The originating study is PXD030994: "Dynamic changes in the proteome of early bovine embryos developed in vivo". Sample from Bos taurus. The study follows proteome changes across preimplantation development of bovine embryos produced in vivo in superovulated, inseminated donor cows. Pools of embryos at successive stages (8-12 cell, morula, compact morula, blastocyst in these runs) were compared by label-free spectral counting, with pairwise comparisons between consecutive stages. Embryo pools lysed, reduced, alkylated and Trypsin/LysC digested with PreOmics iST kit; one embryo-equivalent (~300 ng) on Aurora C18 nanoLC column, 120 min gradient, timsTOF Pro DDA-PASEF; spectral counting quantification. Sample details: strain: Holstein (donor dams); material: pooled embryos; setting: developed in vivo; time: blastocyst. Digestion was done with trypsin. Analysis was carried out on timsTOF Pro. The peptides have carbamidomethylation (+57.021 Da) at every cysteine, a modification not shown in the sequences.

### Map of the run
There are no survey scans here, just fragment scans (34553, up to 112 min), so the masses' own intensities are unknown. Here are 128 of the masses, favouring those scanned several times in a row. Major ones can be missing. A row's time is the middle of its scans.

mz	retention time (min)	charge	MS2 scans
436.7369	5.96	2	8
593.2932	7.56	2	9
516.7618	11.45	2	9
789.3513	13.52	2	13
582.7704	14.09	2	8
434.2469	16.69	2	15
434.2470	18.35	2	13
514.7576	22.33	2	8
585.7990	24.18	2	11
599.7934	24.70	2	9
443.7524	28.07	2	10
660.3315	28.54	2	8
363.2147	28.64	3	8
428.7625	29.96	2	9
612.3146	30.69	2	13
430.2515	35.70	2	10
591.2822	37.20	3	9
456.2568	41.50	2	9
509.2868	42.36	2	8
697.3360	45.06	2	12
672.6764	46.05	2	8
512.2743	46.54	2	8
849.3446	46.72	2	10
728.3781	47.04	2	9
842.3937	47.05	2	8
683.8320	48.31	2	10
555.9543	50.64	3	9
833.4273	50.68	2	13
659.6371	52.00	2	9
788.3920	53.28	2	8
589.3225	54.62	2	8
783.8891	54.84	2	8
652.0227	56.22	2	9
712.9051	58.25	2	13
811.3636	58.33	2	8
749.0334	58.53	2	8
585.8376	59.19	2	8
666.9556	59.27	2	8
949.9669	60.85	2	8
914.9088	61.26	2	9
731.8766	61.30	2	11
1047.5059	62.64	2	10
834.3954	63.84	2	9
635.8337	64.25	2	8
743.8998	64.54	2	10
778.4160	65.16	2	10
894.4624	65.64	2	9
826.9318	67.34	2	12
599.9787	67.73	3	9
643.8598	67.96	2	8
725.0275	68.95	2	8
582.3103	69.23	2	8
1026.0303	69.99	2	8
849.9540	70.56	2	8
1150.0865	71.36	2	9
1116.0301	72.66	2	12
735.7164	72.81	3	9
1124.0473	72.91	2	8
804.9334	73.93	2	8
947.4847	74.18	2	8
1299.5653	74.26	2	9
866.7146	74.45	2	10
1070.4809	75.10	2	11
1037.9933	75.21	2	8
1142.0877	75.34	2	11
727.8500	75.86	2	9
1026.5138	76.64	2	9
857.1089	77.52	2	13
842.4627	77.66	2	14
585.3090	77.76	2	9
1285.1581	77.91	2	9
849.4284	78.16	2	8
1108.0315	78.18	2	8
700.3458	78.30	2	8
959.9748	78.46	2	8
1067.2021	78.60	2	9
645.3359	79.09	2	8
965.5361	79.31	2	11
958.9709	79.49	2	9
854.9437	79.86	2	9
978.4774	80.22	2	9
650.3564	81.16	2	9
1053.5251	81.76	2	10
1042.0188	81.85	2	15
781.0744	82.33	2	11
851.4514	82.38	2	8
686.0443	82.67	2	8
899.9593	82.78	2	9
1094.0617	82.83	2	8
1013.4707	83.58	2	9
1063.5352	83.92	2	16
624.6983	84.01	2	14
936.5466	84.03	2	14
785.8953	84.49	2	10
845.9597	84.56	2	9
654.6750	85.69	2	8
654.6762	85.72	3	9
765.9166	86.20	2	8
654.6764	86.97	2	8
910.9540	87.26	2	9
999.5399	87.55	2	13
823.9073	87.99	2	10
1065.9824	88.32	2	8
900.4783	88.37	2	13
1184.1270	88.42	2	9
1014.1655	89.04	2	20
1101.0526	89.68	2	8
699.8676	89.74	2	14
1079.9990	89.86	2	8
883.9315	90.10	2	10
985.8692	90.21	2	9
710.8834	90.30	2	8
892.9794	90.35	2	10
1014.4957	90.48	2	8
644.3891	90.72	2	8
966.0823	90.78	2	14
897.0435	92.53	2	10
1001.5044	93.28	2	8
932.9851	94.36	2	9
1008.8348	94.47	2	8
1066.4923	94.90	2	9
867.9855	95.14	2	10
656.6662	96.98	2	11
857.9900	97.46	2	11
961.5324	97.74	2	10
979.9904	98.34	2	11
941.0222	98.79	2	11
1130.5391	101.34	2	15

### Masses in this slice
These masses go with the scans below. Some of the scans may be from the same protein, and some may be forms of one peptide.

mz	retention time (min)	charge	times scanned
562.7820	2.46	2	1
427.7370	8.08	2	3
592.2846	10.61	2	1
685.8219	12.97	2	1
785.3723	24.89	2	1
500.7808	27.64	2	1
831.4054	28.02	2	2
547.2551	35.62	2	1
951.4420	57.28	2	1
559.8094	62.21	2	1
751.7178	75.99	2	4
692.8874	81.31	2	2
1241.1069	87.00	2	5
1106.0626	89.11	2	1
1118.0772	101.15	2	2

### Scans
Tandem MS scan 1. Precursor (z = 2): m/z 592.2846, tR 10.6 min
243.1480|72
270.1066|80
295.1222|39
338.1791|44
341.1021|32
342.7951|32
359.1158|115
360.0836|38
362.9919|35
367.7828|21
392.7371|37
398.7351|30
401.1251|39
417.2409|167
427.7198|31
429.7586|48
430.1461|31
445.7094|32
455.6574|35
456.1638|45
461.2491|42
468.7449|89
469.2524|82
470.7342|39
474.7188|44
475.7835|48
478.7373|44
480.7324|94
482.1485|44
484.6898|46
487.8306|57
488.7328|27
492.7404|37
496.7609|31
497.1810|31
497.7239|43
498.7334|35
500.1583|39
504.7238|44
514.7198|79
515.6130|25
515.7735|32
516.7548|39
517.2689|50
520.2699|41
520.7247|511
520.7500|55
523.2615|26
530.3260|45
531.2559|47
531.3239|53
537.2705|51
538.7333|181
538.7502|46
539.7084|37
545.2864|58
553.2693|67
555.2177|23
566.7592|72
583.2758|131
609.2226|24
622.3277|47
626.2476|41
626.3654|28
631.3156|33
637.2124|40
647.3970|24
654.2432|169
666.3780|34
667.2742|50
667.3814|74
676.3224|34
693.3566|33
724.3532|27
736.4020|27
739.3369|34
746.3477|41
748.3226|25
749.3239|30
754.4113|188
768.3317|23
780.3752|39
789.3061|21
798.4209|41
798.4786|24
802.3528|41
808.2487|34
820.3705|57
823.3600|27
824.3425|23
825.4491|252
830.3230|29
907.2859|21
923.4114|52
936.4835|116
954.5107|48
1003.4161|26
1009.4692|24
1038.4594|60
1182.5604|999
Plausible peptides:
1. DDQASHLGVGGK | 99%
Source protein: Rho GTPase-activating protein 18 (ARHGAP18, A0AAF6DLS1)
Fragment ions: 417.2409 = y5; 530.3260 = y6 +L; 667.3814 = y7 +H; 754.4113 = y8 +S; 825.4491 = y9 +A; 359.1158 = b3 +DDQ; 654.2432 = b6 +ASH; 824.3425 = b8 +LG; 923.4114 = b9 +V; 736.4020 = y8-H2O; 936.4835 = y10-NH3; 468.7449 = y10-NH3++; 341.1021 = b3-H2O; 500.1583 = b5-NH3; 637.2124 = b6-NH3; 626.2476 = a6; 583.2758 = precursor-H2O++; 338.1791 = internal-SHL

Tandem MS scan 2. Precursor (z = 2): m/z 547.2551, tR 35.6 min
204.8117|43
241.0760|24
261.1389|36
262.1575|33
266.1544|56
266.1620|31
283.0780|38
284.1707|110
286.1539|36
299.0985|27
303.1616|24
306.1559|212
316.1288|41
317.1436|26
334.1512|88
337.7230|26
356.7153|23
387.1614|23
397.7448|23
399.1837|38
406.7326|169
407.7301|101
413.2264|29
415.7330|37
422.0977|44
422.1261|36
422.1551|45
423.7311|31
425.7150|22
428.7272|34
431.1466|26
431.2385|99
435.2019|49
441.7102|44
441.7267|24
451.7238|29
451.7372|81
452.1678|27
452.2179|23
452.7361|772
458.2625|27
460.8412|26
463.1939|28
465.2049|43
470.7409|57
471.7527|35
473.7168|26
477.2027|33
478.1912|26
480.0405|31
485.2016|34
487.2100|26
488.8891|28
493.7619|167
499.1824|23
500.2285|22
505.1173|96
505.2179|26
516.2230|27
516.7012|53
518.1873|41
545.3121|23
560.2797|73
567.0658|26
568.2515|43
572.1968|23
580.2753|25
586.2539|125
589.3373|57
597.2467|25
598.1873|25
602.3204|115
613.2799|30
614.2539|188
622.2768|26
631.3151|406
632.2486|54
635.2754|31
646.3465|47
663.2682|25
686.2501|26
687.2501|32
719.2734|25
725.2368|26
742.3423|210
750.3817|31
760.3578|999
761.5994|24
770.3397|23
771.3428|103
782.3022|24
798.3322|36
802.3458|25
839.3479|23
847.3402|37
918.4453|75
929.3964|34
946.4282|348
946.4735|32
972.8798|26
Plausible peptides:
1. FWEAEFHK | 99%
Source protein: Cysteine--tRNA ligase, cytoplasmic (CARS1, A4FUC8)
Fragment ions: 284.1707 = y2 +HK; 431.2385 = y3 +F; 560.2797 = y4 +E; 631.3151 = y5 +A; 760.3578 = y6 +E; 946.4282 = y7 +W; 473.7168 = y7++; 334.1512 = b2 +FW; 463.1939 = b3 +E; 663.2682 = b5 +AE; 413.2264 = y3-H2O; 742.3423 = y6-H2O; 516.2230 = b4-H2O; 929.3964 = b7-H2O; 465.2049 = b7-H2O++; 306.1559 = a2; 435.2019 = a3; 635.2754 = a5; 387.1614 = internal-WEA

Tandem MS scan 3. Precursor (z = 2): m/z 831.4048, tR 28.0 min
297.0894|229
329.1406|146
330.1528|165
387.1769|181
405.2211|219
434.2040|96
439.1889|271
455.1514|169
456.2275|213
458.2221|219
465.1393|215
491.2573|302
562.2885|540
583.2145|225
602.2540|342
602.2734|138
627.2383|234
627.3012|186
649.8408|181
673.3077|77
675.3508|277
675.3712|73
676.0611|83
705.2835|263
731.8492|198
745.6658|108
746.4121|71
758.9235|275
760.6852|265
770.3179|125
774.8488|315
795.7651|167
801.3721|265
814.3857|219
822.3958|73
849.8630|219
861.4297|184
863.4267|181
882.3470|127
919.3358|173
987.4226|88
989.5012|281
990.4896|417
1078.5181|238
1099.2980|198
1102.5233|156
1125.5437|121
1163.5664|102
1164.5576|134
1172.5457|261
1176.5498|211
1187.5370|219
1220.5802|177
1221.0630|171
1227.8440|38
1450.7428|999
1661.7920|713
Plausible peptides:
1. AQELGSSQDALASTQR | 99%
Source protein: Nuclear mitotic apparatus protein 1 (NUMA1, A0ABI0P0E9)
Fragment ions: 491.2573 = y4; 562.2885 = y5 +A; 675.3712 = y6 +L; 746.4121 = y7 +A; 861.4297 = y8 +D; 989.5012 = y9 +Q; 1163.5664 = y11 +SS; 1220.5802 = y12 +G; 731.8492 = y14++ +EL; 329.1406 = b3 +AQE; 673.3077 = b7; 801.3721 = b8 +Q; 987.4226 = b10 +DA; 602.2734 = y12-NH3++; 822.3958 = precursor-H2O++; 1661.7920 = precursor

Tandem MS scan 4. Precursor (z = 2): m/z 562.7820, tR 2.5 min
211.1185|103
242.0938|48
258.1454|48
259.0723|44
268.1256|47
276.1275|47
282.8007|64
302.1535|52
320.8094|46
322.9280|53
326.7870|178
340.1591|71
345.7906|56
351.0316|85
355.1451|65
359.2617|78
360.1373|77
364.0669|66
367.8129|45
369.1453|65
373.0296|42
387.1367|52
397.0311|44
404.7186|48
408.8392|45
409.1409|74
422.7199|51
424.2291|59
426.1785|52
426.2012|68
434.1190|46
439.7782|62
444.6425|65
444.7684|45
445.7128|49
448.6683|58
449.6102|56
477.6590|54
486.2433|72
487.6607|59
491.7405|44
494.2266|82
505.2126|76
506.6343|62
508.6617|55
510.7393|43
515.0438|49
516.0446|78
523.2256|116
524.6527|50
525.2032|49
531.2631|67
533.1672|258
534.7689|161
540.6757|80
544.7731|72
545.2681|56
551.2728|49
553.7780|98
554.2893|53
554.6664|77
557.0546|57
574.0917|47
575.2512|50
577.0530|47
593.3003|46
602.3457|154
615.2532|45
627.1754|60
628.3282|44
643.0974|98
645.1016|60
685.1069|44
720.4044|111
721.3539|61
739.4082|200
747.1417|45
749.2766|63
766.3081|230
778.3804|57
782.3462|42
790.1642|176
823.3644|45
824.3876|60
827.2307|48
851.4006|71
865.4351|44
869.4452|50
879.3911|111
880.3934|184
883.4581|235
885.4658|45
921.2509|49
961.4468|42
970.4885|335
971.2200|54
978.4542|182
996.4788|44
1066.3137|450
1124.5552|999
Plausible peptides:
1. GPSGSHQDLVK | 99%
Source protein: Fatty acid synthase (FASN, Q71SP7)
Fragment ions: 359.2617 = y3 +LVK; 602.3457 = y5 +QD; 739.4082 = y6 +H; 883.4581 = y8 +GS; 970.4885 = y9 +S; 523.2256 = b6; 766.3081 = b8 +QD; 879.3911 = b9 +L; 978.4542 = b10 +V; 404.7186 = y7-H2O++; 865.4351 = y8-H2O; 505.2126 = b6-H2O; 749.2766 = b8-NH3; 961.4468 = b10-NH3; 851.4006 = a9; 553.7780 = precursor-H2O++; 1124.5552 = precursor

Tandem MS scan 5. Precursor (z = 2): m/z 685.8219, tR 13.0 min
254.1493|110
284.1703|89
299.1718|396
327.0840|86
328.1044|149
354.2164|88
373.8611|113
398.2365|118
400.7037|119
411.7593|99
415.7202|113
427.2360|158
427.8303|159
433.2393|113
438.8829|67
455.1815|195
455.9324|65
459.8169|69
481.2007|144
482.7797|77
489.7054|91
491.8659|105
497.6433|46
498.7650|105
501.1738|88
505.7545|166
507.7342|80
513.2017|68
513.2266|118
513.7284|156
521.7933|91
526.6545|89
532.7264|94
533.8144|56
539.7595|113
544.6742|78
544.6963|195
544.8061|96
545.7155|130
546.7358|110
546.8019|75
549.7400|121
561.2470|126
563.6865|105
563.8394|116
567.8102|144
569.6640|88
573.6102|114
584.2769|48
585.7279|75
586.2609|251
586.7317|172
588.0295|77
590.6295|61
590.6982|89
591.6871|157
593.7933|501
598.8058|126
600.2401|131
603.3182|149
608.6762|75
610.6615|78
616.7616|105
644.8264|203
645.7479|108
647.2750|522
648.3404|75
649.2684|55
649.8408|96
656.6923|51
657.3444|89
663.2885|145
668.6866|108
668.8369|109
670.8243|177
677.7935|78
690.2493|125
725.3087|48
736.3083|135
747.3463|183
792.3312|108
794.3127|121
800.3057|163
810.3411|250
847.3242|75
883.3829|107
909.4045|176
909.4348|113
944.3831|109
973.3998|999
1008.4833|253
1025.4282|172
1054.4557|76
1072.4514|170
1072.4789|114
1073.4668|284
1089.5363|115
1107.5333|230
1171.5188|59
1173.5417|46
Plausible peptides:
1. AQVVYYSEM(+15.99)HK | 99%
Source protein: Bridging integrator 3 (BIN3, Q08DY1)
Fragment ions: 284.1703 = y2 +HK; 647.2750 = y5 +SEM(+15.99); 810.3411 = y6 +Y; 973.3998 = y7 +Y; 1072.4789 = y8 +V; 1171.5188 = y9 +V; 299.1718 = b3 +AQV; 398.2365 = b4 +V; 792.3312 = y6-H2O; 909.4045 = y7-CH4SO; 1054.4557 = y8-H2O

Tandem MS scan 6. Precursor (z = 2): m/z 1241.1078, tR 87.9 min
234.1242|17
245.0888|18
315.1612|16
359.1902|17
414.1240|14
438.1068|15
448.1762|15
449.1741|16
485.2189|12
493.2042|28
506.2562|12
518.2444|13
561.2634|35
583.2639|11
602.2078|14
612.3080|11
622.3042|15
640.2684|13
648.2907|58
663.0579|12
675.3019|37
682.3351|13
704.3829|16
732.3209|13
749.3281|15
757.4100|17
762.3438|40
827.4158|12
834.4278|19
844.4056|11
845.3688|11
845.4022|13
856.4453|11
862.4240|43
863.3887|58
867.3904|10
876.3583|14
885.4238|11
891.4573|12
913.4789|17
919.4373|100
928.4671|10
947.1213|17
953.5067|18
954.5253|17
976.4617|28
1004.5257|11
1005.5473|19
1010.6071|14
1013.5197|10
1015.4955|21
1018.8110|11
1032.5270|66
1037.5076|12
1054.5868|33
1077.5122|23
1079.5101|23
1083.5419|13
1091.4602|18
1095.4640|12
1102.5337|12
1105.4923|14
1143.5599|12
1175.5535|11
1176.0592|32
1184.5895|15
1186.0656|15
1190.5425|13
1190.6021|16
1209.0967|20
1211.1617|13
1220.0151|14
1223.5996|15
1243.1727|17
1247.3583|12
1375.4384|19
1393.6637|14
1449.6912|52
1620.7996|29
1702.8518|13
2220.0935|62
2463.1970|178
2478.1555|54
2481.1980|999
Plausible peptides:
1. NFGEISTLGISGDITLTSASHTM(+15.99)I | 99%
Source protein: Galectin (LGALS3, A6QLZ0)
Fragment ions: 675.3019 = y6; 762.3438 = y7 +S; 863.3887 = y8 +T; 976.4617 = y9 +L; 1077.5122 = y10 +T; 1190.6021 = y11 +I; 1449.6912 = y14 +SGD; 2220.0935 = y22; 448.1762 = b4; 561.2634 = b5 +I; 648.2907 = b6 +S; 749.3281 = b7 +T; 862.4240 = b8 +L; 919.4373 = b9 +G; 1032.5270 = b10 +I; 1175.5535 = b23++; 845.3688 = y8-H2O; 1013.5197 = y10-CH4SO; 245.0888 = b2-NH3; 732.3209 = b7-NH3; 844.4056 = b8-H2O; 845.4022 = b8-NH3; 1015.4955 = b10-NH3; 1102.5337 = b11-NH3; 1702.8518 = b17-NH3; 234.1242 = a2; 834.4278 = a8; 1004.5257 = a10; 1209.0967 = precursor-CH4SO++; 2481.1980 = precursor; 315.1612 = internal-GISG; 359.1902 = internal-STLG

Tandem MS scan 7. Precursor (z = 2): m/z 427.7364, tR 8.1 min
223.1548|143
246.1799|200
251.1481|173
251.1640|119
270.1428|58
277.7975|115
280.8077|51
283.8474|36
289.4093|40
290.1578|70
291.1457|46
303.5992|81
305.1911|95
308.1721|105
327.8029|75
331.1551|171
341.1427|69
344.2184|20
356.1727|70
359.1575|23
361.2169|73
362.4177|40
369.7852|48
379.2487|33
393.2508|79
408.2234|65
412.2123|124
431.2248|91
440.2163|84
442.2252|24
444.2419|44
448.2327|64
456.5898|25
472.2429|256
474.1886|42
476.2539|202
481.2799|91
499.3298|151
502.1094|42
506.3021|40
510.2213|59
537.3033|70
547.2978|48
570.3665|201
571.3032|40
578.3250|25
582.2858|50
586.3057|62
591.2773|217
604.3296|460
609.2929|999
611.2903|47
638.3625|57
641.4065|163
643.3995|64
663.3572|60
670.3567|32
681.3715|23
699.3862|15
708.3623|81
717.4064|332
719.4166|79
Plausible peptides:
1. HLGVSDVK | 99%
Source protein: FAS-associated death domain protein (FADD, Q645M6)
Fragment ions: 246.1799 = y2 +VK; 448.2327 = y4 +SD; 547.2978 = y5 +V; 604.3296 = y6 +G; 717.4064 = y7 +L; 251.1481 = b2 +HL; 308.1721 = b3 +G; 609.2929 = b6 +VSD; 708.3623 = b7 +V; 586.3057 = y6-H2O; 699.3862 = y7-H2O; 290.1578 = b3-H2O; 476.2539 = b5-H2O; 591.2773 = b6-H2O; 223.1548 = a2

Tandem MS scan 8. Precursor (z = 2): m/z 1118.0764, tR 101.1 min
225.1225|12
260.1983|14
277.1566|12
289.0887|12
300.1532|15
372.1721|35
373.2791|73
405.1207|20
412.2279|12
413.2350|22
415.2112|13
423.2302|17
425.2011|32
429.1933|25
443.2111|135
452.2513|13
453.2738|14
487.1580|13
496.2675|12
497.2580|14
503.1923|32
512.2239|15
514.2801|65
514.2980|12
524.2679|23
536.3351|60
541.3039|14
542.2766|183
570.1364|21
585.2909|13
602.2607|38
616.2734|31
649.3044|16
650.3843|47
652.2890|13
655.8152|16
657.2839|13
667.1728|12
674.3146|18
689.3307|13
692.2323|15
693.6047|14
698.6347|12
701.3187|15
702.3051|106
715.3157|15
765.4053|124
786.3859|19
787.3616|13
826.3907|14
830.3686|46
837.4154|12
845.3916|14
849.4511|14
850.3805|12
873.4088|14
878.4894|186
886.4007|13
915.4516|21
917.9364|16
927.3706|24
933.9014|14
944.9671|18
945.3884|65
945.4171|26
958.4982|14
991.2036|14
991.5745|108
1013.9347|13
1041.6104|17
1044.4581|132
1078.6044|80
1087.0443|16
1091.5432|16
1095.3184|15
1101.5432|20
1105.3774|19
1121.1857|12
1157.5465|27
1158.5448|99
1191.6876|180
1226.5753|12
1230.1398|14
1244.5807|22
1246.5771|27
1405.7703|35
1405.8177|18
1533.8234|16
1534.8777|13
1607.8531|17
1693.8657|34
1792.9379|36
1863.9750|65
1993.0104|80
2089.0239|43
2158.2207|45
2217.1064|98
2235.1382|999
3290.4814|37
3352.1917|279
Plausible peptides:
1. ELEAVCQDVLSLLDNYLIK | 99%
Source protein: 14-3-3 protein gamma (YWHAG, P68252)
Fragment ions: 260.1983 = y2 +IK; 373.2791 = y3 +L; 536.3351 = y4 +Y; 650.3843 = y5 +N; 765.4053 = y6 +D; 878.4894 = y7 +L; 991.5745 = y8 +L; 1078.6044 = y9 +S; 1191.6876 = y10 +L; 1405.7703 = y12 +DV; 1533.8234 = y13 +Q; 1693.8657 = y14 +C; 1792.9379 = y15 +V; 1863.9750 = y16 +A; 1993.0104 = y17 +E; 372.1721 = b3 +ELE; 443.2111 = b4 +A; 542.2766 = b5 +V; 702.3051 = b6 +C; 830.3686 = b7 +Q; 945.3884 = b8 +D; 1044.4581 = b9 +V; 1157.5465 = b10 +L; 1244.5807 = b11 +S; 2089.0239 = b18; 225.1225 = b2-H2O; 425.2011 = b4-H2O; 524.2679 = b5-H2O; 927.3706 = b8-H2O; 1226.5753 = b11-H2O; 514.2801 = a5; 674.3146 = a6; 2235.1382 = precursor; 300.1532 = internal-EAV; 413.2350 = internal-LEAV

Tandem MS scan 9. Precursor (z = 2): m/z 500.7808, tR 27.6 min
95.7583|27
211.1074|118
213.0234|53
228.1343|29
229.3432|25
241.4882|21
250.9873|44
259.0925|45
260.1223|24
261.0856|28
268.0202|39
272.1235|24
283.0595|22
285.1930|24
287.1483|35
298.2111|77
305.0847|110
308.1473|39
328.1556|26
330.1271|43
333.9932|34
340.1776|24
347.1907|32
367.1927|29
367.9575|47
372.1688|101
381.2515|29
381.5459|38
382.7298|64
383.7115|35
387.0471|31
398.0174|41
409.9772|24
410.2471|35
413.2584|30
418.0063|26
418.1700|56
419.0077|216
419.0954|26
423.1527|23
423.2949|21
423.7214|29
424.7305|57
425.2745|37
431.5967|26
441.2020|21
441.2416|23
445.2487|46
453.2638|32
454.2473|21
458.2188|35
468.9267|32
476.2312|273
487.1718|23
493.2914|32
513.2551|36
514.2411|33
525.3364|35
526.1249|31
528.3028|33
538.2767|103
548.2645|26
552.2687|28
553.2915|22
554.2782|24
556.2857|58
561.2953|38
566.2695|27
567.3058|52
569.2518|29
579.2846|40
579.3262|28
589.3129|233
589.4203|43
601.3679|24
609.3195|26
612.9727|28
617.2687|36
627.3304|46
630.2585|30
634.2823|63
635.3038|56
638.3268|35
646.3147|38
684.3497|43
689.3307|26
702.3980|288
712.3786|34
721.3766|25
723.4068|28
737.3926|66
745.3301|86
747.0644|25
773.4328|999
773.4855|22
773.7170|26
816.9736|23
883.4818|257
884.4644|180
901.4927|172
Plausible peptides:
1. VQALLEEAK | 99%
Source protein: Cysteine--tRNA ligase, cytoplasmic (CARS1, A4FUC8)
Fragment ions: 347.1907 = y3 +EAK; 476.2312 = y4 +E; 589.3129 = y5 +L; 702.3980 = y6 +L; 773.4328 = y7 +A; 901.4927 = y8 +Q; 228.1343 = b2 +VQ; 525.3364 = b5 +ALL; 458.2188 = y4-H2O; 883.4818 = y8-H2O; 884.4644 = y8-NH3; 211.1074 = b2-NH3; 259.0925 = internal-EE; 298.2111 = internal-ALL; 330.1271 = internal-EEA

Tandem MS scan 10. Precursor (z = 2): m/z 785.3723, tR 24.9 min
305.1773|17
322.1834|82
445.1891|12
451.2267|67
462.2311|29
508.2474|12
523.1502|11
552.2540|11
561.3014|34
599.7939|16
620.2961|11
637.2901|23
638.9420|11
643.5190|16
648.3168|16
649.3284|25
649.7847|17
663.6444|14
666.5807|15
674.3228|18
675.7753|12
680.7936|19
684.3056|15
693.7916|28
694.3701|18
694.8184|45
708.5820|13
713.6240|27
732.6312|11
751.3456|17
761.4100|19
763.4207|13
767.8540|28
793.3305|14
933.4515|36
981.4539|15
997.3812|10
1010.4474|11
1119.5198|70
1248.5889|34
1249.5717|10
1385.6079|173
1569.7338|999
Plausible peptides:
1. ALHEGEGDLSVSAER | 99%
Source protein: Cysteine--tRNA ligase, cytoplasmic (CARS1, A4FUC8)
Fragment ions: 462.2311 = y4; 561.3014 = y5 +V; 648.3168 = y6 +S; 761.4100 = y7 +L; 933.4515 = y9 +GD; 1119.5198 = y11 +GE; 1248.5889 = y12 +E; 1385.6079 = y13 +H; 322.1834 = b3 +ALH; 451.2267 = b4 +E; 508.2474 = b5 +G; 637.2901 = b6 +E; 684.3056 = y13-H2O++; 1569.7338 = precursor

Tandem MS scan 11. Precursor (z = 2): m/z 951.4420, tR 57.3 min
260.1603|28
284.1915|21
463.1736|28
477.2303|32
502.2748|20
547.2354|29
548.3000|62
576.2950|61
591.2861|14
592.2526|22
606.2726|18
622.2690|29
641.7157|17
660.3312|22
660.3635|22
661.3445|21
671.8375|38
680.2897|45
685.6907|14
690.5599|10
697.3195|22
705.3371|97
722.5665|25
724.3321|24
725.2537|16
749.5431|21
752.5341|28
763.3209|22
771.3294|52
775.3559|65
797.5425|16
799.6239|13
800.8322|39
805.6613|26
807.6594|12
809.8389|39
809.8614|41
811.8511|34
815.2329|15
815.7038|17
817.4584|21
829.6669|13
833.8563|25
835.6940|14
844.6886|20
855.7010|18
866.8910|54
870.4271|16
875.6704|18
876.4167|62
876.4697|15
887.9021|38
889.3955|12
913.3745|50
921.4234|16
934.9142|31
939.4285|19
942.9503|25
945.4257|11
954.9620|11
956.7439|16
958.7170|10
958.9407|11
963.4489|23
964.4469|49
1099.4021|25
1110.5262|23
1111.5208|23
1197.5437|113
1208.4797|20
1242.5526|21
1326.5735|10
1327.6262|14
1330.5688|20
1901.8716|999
Plausible peptides:
1. VAIEYESFSTDSAFHAK | 99%
Source protein: Caspase-3 (CASP3, Q08DY9)
Fragment ions: 502.2748 = y4; 660.3312 = y6 +SA; 775.3559 = y7 +D; 876.4167 = y8 +T; 963.4489 = y9 +S; 1110.5262 = y10 +F; 1197.5437 = y11 +S; 1326.5735 = y12 +E; 809.8614 = y14++ +EY; 284.1915 = b3 +VAI; 576.2950 = b5 +EY; 705.3371 = b6 +E; 939.4285 = b8 +SF; 1242.5526 = b11 +STD; 945.4257 = y9-H2O; 800.8322 = y14-H2O++; 921.4234 = b8-H2O; 833.8563 = b15-H2O++; 942.9503 = precursor-NH3++; 1901.8716 = precursor; 1111.5208 = y10 iso1

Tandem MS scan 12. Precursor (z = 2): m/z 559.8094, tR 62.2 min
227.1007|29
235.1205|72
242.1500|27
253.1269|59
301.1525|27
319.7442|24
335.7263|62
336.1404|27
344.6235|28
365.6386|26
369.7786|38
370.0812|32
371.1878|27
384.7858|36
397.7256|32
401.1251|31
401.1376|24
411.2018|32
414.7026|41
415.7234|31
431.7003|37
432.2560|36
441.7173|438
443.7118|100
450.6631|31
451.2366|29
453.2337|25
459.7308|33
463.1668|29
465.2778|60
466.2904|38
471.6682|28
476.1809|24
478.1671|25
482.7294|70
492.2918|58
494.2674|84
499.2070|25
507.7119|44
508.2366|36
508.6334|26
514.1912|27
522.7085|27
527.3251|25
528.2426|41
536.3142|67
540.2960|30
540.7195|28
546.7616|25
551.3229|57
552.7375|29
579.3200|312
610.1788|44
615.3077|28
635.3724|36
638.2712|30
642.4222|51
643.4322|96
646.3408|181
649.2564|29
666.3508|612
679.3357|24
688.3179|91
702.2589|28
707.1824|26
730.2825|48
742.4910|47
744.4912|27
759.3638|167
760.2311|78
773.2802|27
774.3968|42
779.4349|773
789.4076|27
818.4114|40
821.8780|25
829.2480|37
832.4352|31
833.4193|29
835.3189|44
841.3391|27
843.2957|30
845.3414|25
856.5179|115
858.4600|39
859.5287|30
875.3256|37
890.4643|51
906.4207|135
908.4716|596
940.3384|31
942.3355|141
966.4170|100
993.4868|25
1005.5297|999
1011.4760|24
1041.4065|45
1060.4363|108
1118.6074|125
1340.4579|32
Plausible peptides:
1. IPELSSFVAR | 99%
Source protein: Aspartate--tRNA ligase, mitochondrial (DARS2, A6QPU5)
Fragment ions: 492.2918 = y4; 579.3200 = y5 +S; 666.3508 = y6 +S; 779.4349 = y7 +L; 908.4716 = y8 +E; 1005.5297 = y9 +P; 540.2960 = b5; 774.3968 = b7 +SF; 890.4643 = y8-H2O; 494.2674 = y9-H2O++; 1118.6074 = precursor; 227.1007 = internal-PE

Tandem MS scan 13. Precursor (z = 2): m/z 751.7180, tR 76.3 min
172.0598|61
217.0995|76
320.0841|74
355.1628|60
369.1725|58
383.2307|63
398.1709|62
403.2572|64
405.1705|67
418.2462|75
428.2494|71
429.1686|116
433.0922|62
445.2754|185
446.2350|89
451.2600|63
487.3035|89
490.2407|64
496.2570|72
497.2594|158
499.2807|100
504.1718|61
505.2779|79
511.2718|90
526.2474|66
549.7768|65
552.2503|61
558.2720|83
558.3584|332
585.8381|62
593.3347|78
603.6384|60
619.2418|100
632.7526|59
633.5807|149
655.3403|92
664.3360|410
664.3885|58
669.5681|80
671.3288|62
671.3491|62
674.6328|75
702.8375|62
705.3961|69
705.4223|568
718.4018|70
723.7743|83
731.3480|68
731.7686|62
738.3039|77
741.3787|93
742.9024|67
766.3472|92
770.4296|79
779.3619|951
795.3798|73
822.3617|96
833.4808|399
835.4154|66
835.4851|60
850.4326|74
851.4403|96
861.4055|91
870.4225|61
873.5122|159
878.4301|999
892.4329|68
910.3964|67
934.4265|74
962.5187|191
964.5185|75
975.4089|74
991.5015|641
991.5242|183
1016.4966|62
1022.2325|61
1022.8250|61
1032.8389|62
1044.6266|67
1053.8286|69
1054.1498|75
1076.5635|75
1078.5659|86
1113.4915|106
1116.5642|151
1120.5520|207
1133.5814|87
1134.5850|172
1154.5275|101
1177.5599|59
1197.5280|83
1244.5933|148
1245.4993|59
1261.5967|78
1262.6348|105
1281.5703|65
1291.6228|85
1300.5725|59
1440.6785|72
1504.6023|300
Plausible peptides: no reliable match

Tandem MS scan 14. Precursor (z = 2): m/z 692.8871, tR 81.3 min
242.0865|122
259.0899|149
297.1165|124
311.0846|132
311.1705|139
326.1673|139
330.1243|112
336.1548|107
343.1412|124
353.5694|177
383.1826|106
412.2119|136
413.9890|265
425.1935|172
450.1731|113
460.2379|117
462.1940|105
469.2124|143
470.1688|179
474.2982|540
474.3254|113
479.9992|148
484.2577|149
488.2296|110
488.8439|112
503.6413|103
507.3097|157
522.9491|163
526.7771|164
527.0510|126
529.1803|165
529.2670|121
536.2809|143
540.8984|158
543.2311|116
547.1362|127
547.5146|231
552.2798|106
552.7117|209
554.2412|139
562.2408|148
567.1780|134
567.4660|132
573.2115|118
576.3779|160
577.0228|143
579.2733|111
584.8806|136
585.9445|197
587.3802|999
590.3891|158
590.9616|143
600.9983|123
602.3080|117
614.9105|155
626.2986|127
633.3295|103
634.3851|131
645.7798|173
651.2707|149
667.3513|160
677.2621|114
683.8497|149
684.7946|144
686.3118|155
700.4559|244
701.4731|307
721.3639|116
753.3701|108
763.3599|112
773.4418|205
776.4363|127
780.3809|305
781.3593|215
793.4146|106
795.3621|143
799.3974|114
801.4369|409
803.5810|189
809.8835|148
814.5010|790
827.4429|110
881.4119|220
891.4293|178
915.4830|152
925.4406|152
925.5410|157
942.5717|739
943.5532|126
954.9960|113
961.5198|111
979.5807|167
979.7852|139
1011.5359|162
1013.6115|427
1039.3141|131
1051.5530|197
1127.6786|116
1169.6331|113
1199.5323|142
Plausible peptides:
1. EEIAQNILSLVR | 99%
Source protein: URB2 ribosome biogenesis homolog (URB2, F1MJR1)
Fragment ions: 474.2982 = y4; 587.3802 = y5 +L; 700.4559 = y6 +I; 814.5010 = y7 +N; 942.5717 = y8 +Q; 1013.6115 = y9 +A; 507.3097 = y9++; 259.0899 = b2 +EE; 925.5410 = y8-NH3; 425.1935 = b4-H2O; 554.2412 = b5-NH3; 780.3809 = b7-H2O; 781.3593 = b7-NH3

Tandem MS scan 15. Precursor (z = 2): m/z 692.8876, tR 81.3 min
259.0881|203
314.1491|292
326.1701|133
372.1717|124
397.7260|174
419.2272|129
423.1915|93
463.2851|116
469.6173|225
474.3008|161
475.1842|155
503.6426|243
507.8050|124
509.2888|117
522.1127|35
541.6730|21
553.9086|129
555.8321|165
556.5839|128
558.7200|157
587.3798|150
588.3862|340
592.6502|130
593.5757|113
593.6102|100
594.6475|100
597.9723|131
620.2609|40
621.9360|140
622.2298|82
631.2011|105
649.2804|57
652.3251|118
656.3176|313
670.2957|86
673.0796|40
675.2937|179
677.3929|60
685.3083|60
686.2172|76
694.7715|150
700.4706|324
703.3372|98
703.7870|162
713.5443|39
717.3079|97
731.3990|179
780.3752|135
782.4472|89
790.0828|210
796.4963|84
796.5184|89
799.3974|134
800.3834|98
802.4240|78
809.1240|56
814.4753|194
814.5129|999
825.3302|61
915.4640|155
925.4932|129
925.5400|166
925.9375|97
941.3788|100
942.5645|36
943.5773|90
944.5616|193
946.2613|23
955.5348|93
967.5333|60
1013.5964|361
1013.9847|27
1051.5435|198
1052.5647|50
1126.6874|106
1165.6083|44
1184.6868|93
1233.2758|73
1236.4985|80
Same precursor as scan 14 and at about the same time. Shared peaks include scan 14's b2, y4, y5, y6, y7, y8 and y9.
Plausible peptides:
1. EEIAQNILSLVR | 99%
Source protein: URB2 ribosome biogenesis homolog (URB2, F1MJR1)
Fragment ions: 474.3008 = y4; 587.3798 = y5 +L; 700.4706 = y6 +I; 814.5129 = y7 +N; 942.5645 = y8 +Q; 1013.5964 = y9 +A; 1126.6874 = y10 +I; 259.0881 = b2 +EE; 372.1717 = b3 +I; 685.3083 = b6 +AQN; 796.4963 = y7-H2O; 925.5400 = y8-NH3; 780.3752 = b7-H2O

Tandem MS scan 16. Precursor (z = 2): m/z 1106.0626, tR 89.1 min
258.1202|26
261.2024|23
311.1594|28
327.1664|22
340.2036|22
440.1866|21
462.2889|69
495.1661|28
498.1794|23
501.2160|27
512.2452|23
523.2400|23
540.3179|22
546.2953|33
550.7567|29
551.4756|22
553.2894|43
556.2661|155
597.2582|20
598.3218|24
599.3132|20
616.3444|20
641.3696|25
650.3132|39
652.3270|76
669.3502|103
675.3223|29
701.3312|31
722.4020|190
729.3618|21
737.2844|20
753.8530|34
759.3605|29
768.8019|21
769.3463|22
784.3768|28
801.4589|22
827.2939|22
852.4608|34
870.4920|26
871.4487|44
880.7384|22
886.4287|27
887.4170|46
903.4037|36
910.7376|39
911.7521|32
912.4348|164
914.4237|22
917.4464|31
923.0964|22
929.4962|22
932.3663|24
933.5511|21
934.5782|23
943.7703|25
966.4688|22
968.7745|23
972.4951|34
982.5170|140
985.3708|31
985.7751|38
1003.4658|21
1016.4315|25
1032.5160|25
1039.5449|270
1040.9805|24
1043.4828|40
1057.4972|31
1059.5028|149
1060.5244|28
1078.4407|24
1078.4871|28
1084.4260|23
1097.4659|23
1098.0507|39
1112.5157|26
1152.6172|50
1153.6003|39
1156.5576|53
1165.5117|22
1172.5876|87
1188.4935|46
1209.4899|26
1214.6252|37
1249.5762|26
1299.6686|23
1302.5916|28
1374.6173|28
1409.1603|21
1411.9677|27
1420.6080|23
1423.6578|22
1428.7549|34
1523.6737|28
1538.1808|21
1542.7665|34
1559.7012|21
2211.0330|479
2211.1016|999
Plausible peptides:
1. ANLQELDQFLGPYPYTTLK | 99%
Source protein: Protein AAR2 homolog (AAR2, Q08DJ7)
Fragment ions: 462.2889 = y4; 722.4020 = y6 +PY; 982.5170 = y8 +PY; 1039.5449 = y9 +G; 1152.6172 = y10 +L; 1542.7665 = y13 +DQF; 556.2661 = b5; 669.3502 = b6 +L; 784.3768 = b7 +D; 912.4348 = b8 +Q; 1059.5028 = b9 +F; 1172.5876 = b10 +L; 652.3270 = b6-NH3; 2211.1016 = precursor

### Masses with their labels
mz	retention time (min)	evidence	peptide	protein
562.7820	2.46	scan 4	GPSGSHQDLVK	FASN
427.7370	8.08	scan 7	HLGVSDVK	FADD
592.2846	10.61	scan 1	DDQASHLGVGGK	ARHGAP18
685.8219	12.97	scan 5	AQVVYYSEM(+15.99)HK	BIN3
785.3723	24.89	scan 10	ALHEGEGDLSVSAER	CARS1
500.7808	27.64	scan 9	VQALLEEAK	CARS1
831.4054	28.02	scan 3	AQELGSSQDALASTQR	NUMA1
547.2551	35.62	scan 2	FWEAEFHK	CARS1
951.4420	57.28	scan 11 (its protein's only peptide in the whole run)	VAIEYESFSTDSAFHAK	CASP3 (rests on one peptide)
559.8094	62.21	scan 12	IPELSSFVAR	DARS2
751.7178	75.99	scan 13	no label	-
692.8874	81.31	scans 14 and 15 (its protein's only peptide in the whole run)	EEIAQNILSLVR	URB2 (rests on one peptide)
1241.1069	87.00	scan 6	NFGEISTLGISGDITLTSASHTM(+15.99)I	LGALS3
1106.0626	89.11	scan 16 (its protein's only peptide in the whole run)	ANLQELDQFLGPYPYTTLK	AAR2 (rests on one peptide)
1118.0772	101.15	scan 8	ELEAVCQDVLSLLDNYLIK	YWHAG

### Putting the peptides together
- Scans 2, 9 and 10: 3 peptides of Cysteine--tRNA ligase, cytoplasmic (CARS1, A4FUC8). These scans cover residues 267-275, 302-309 and 380-394 of its 832 residues.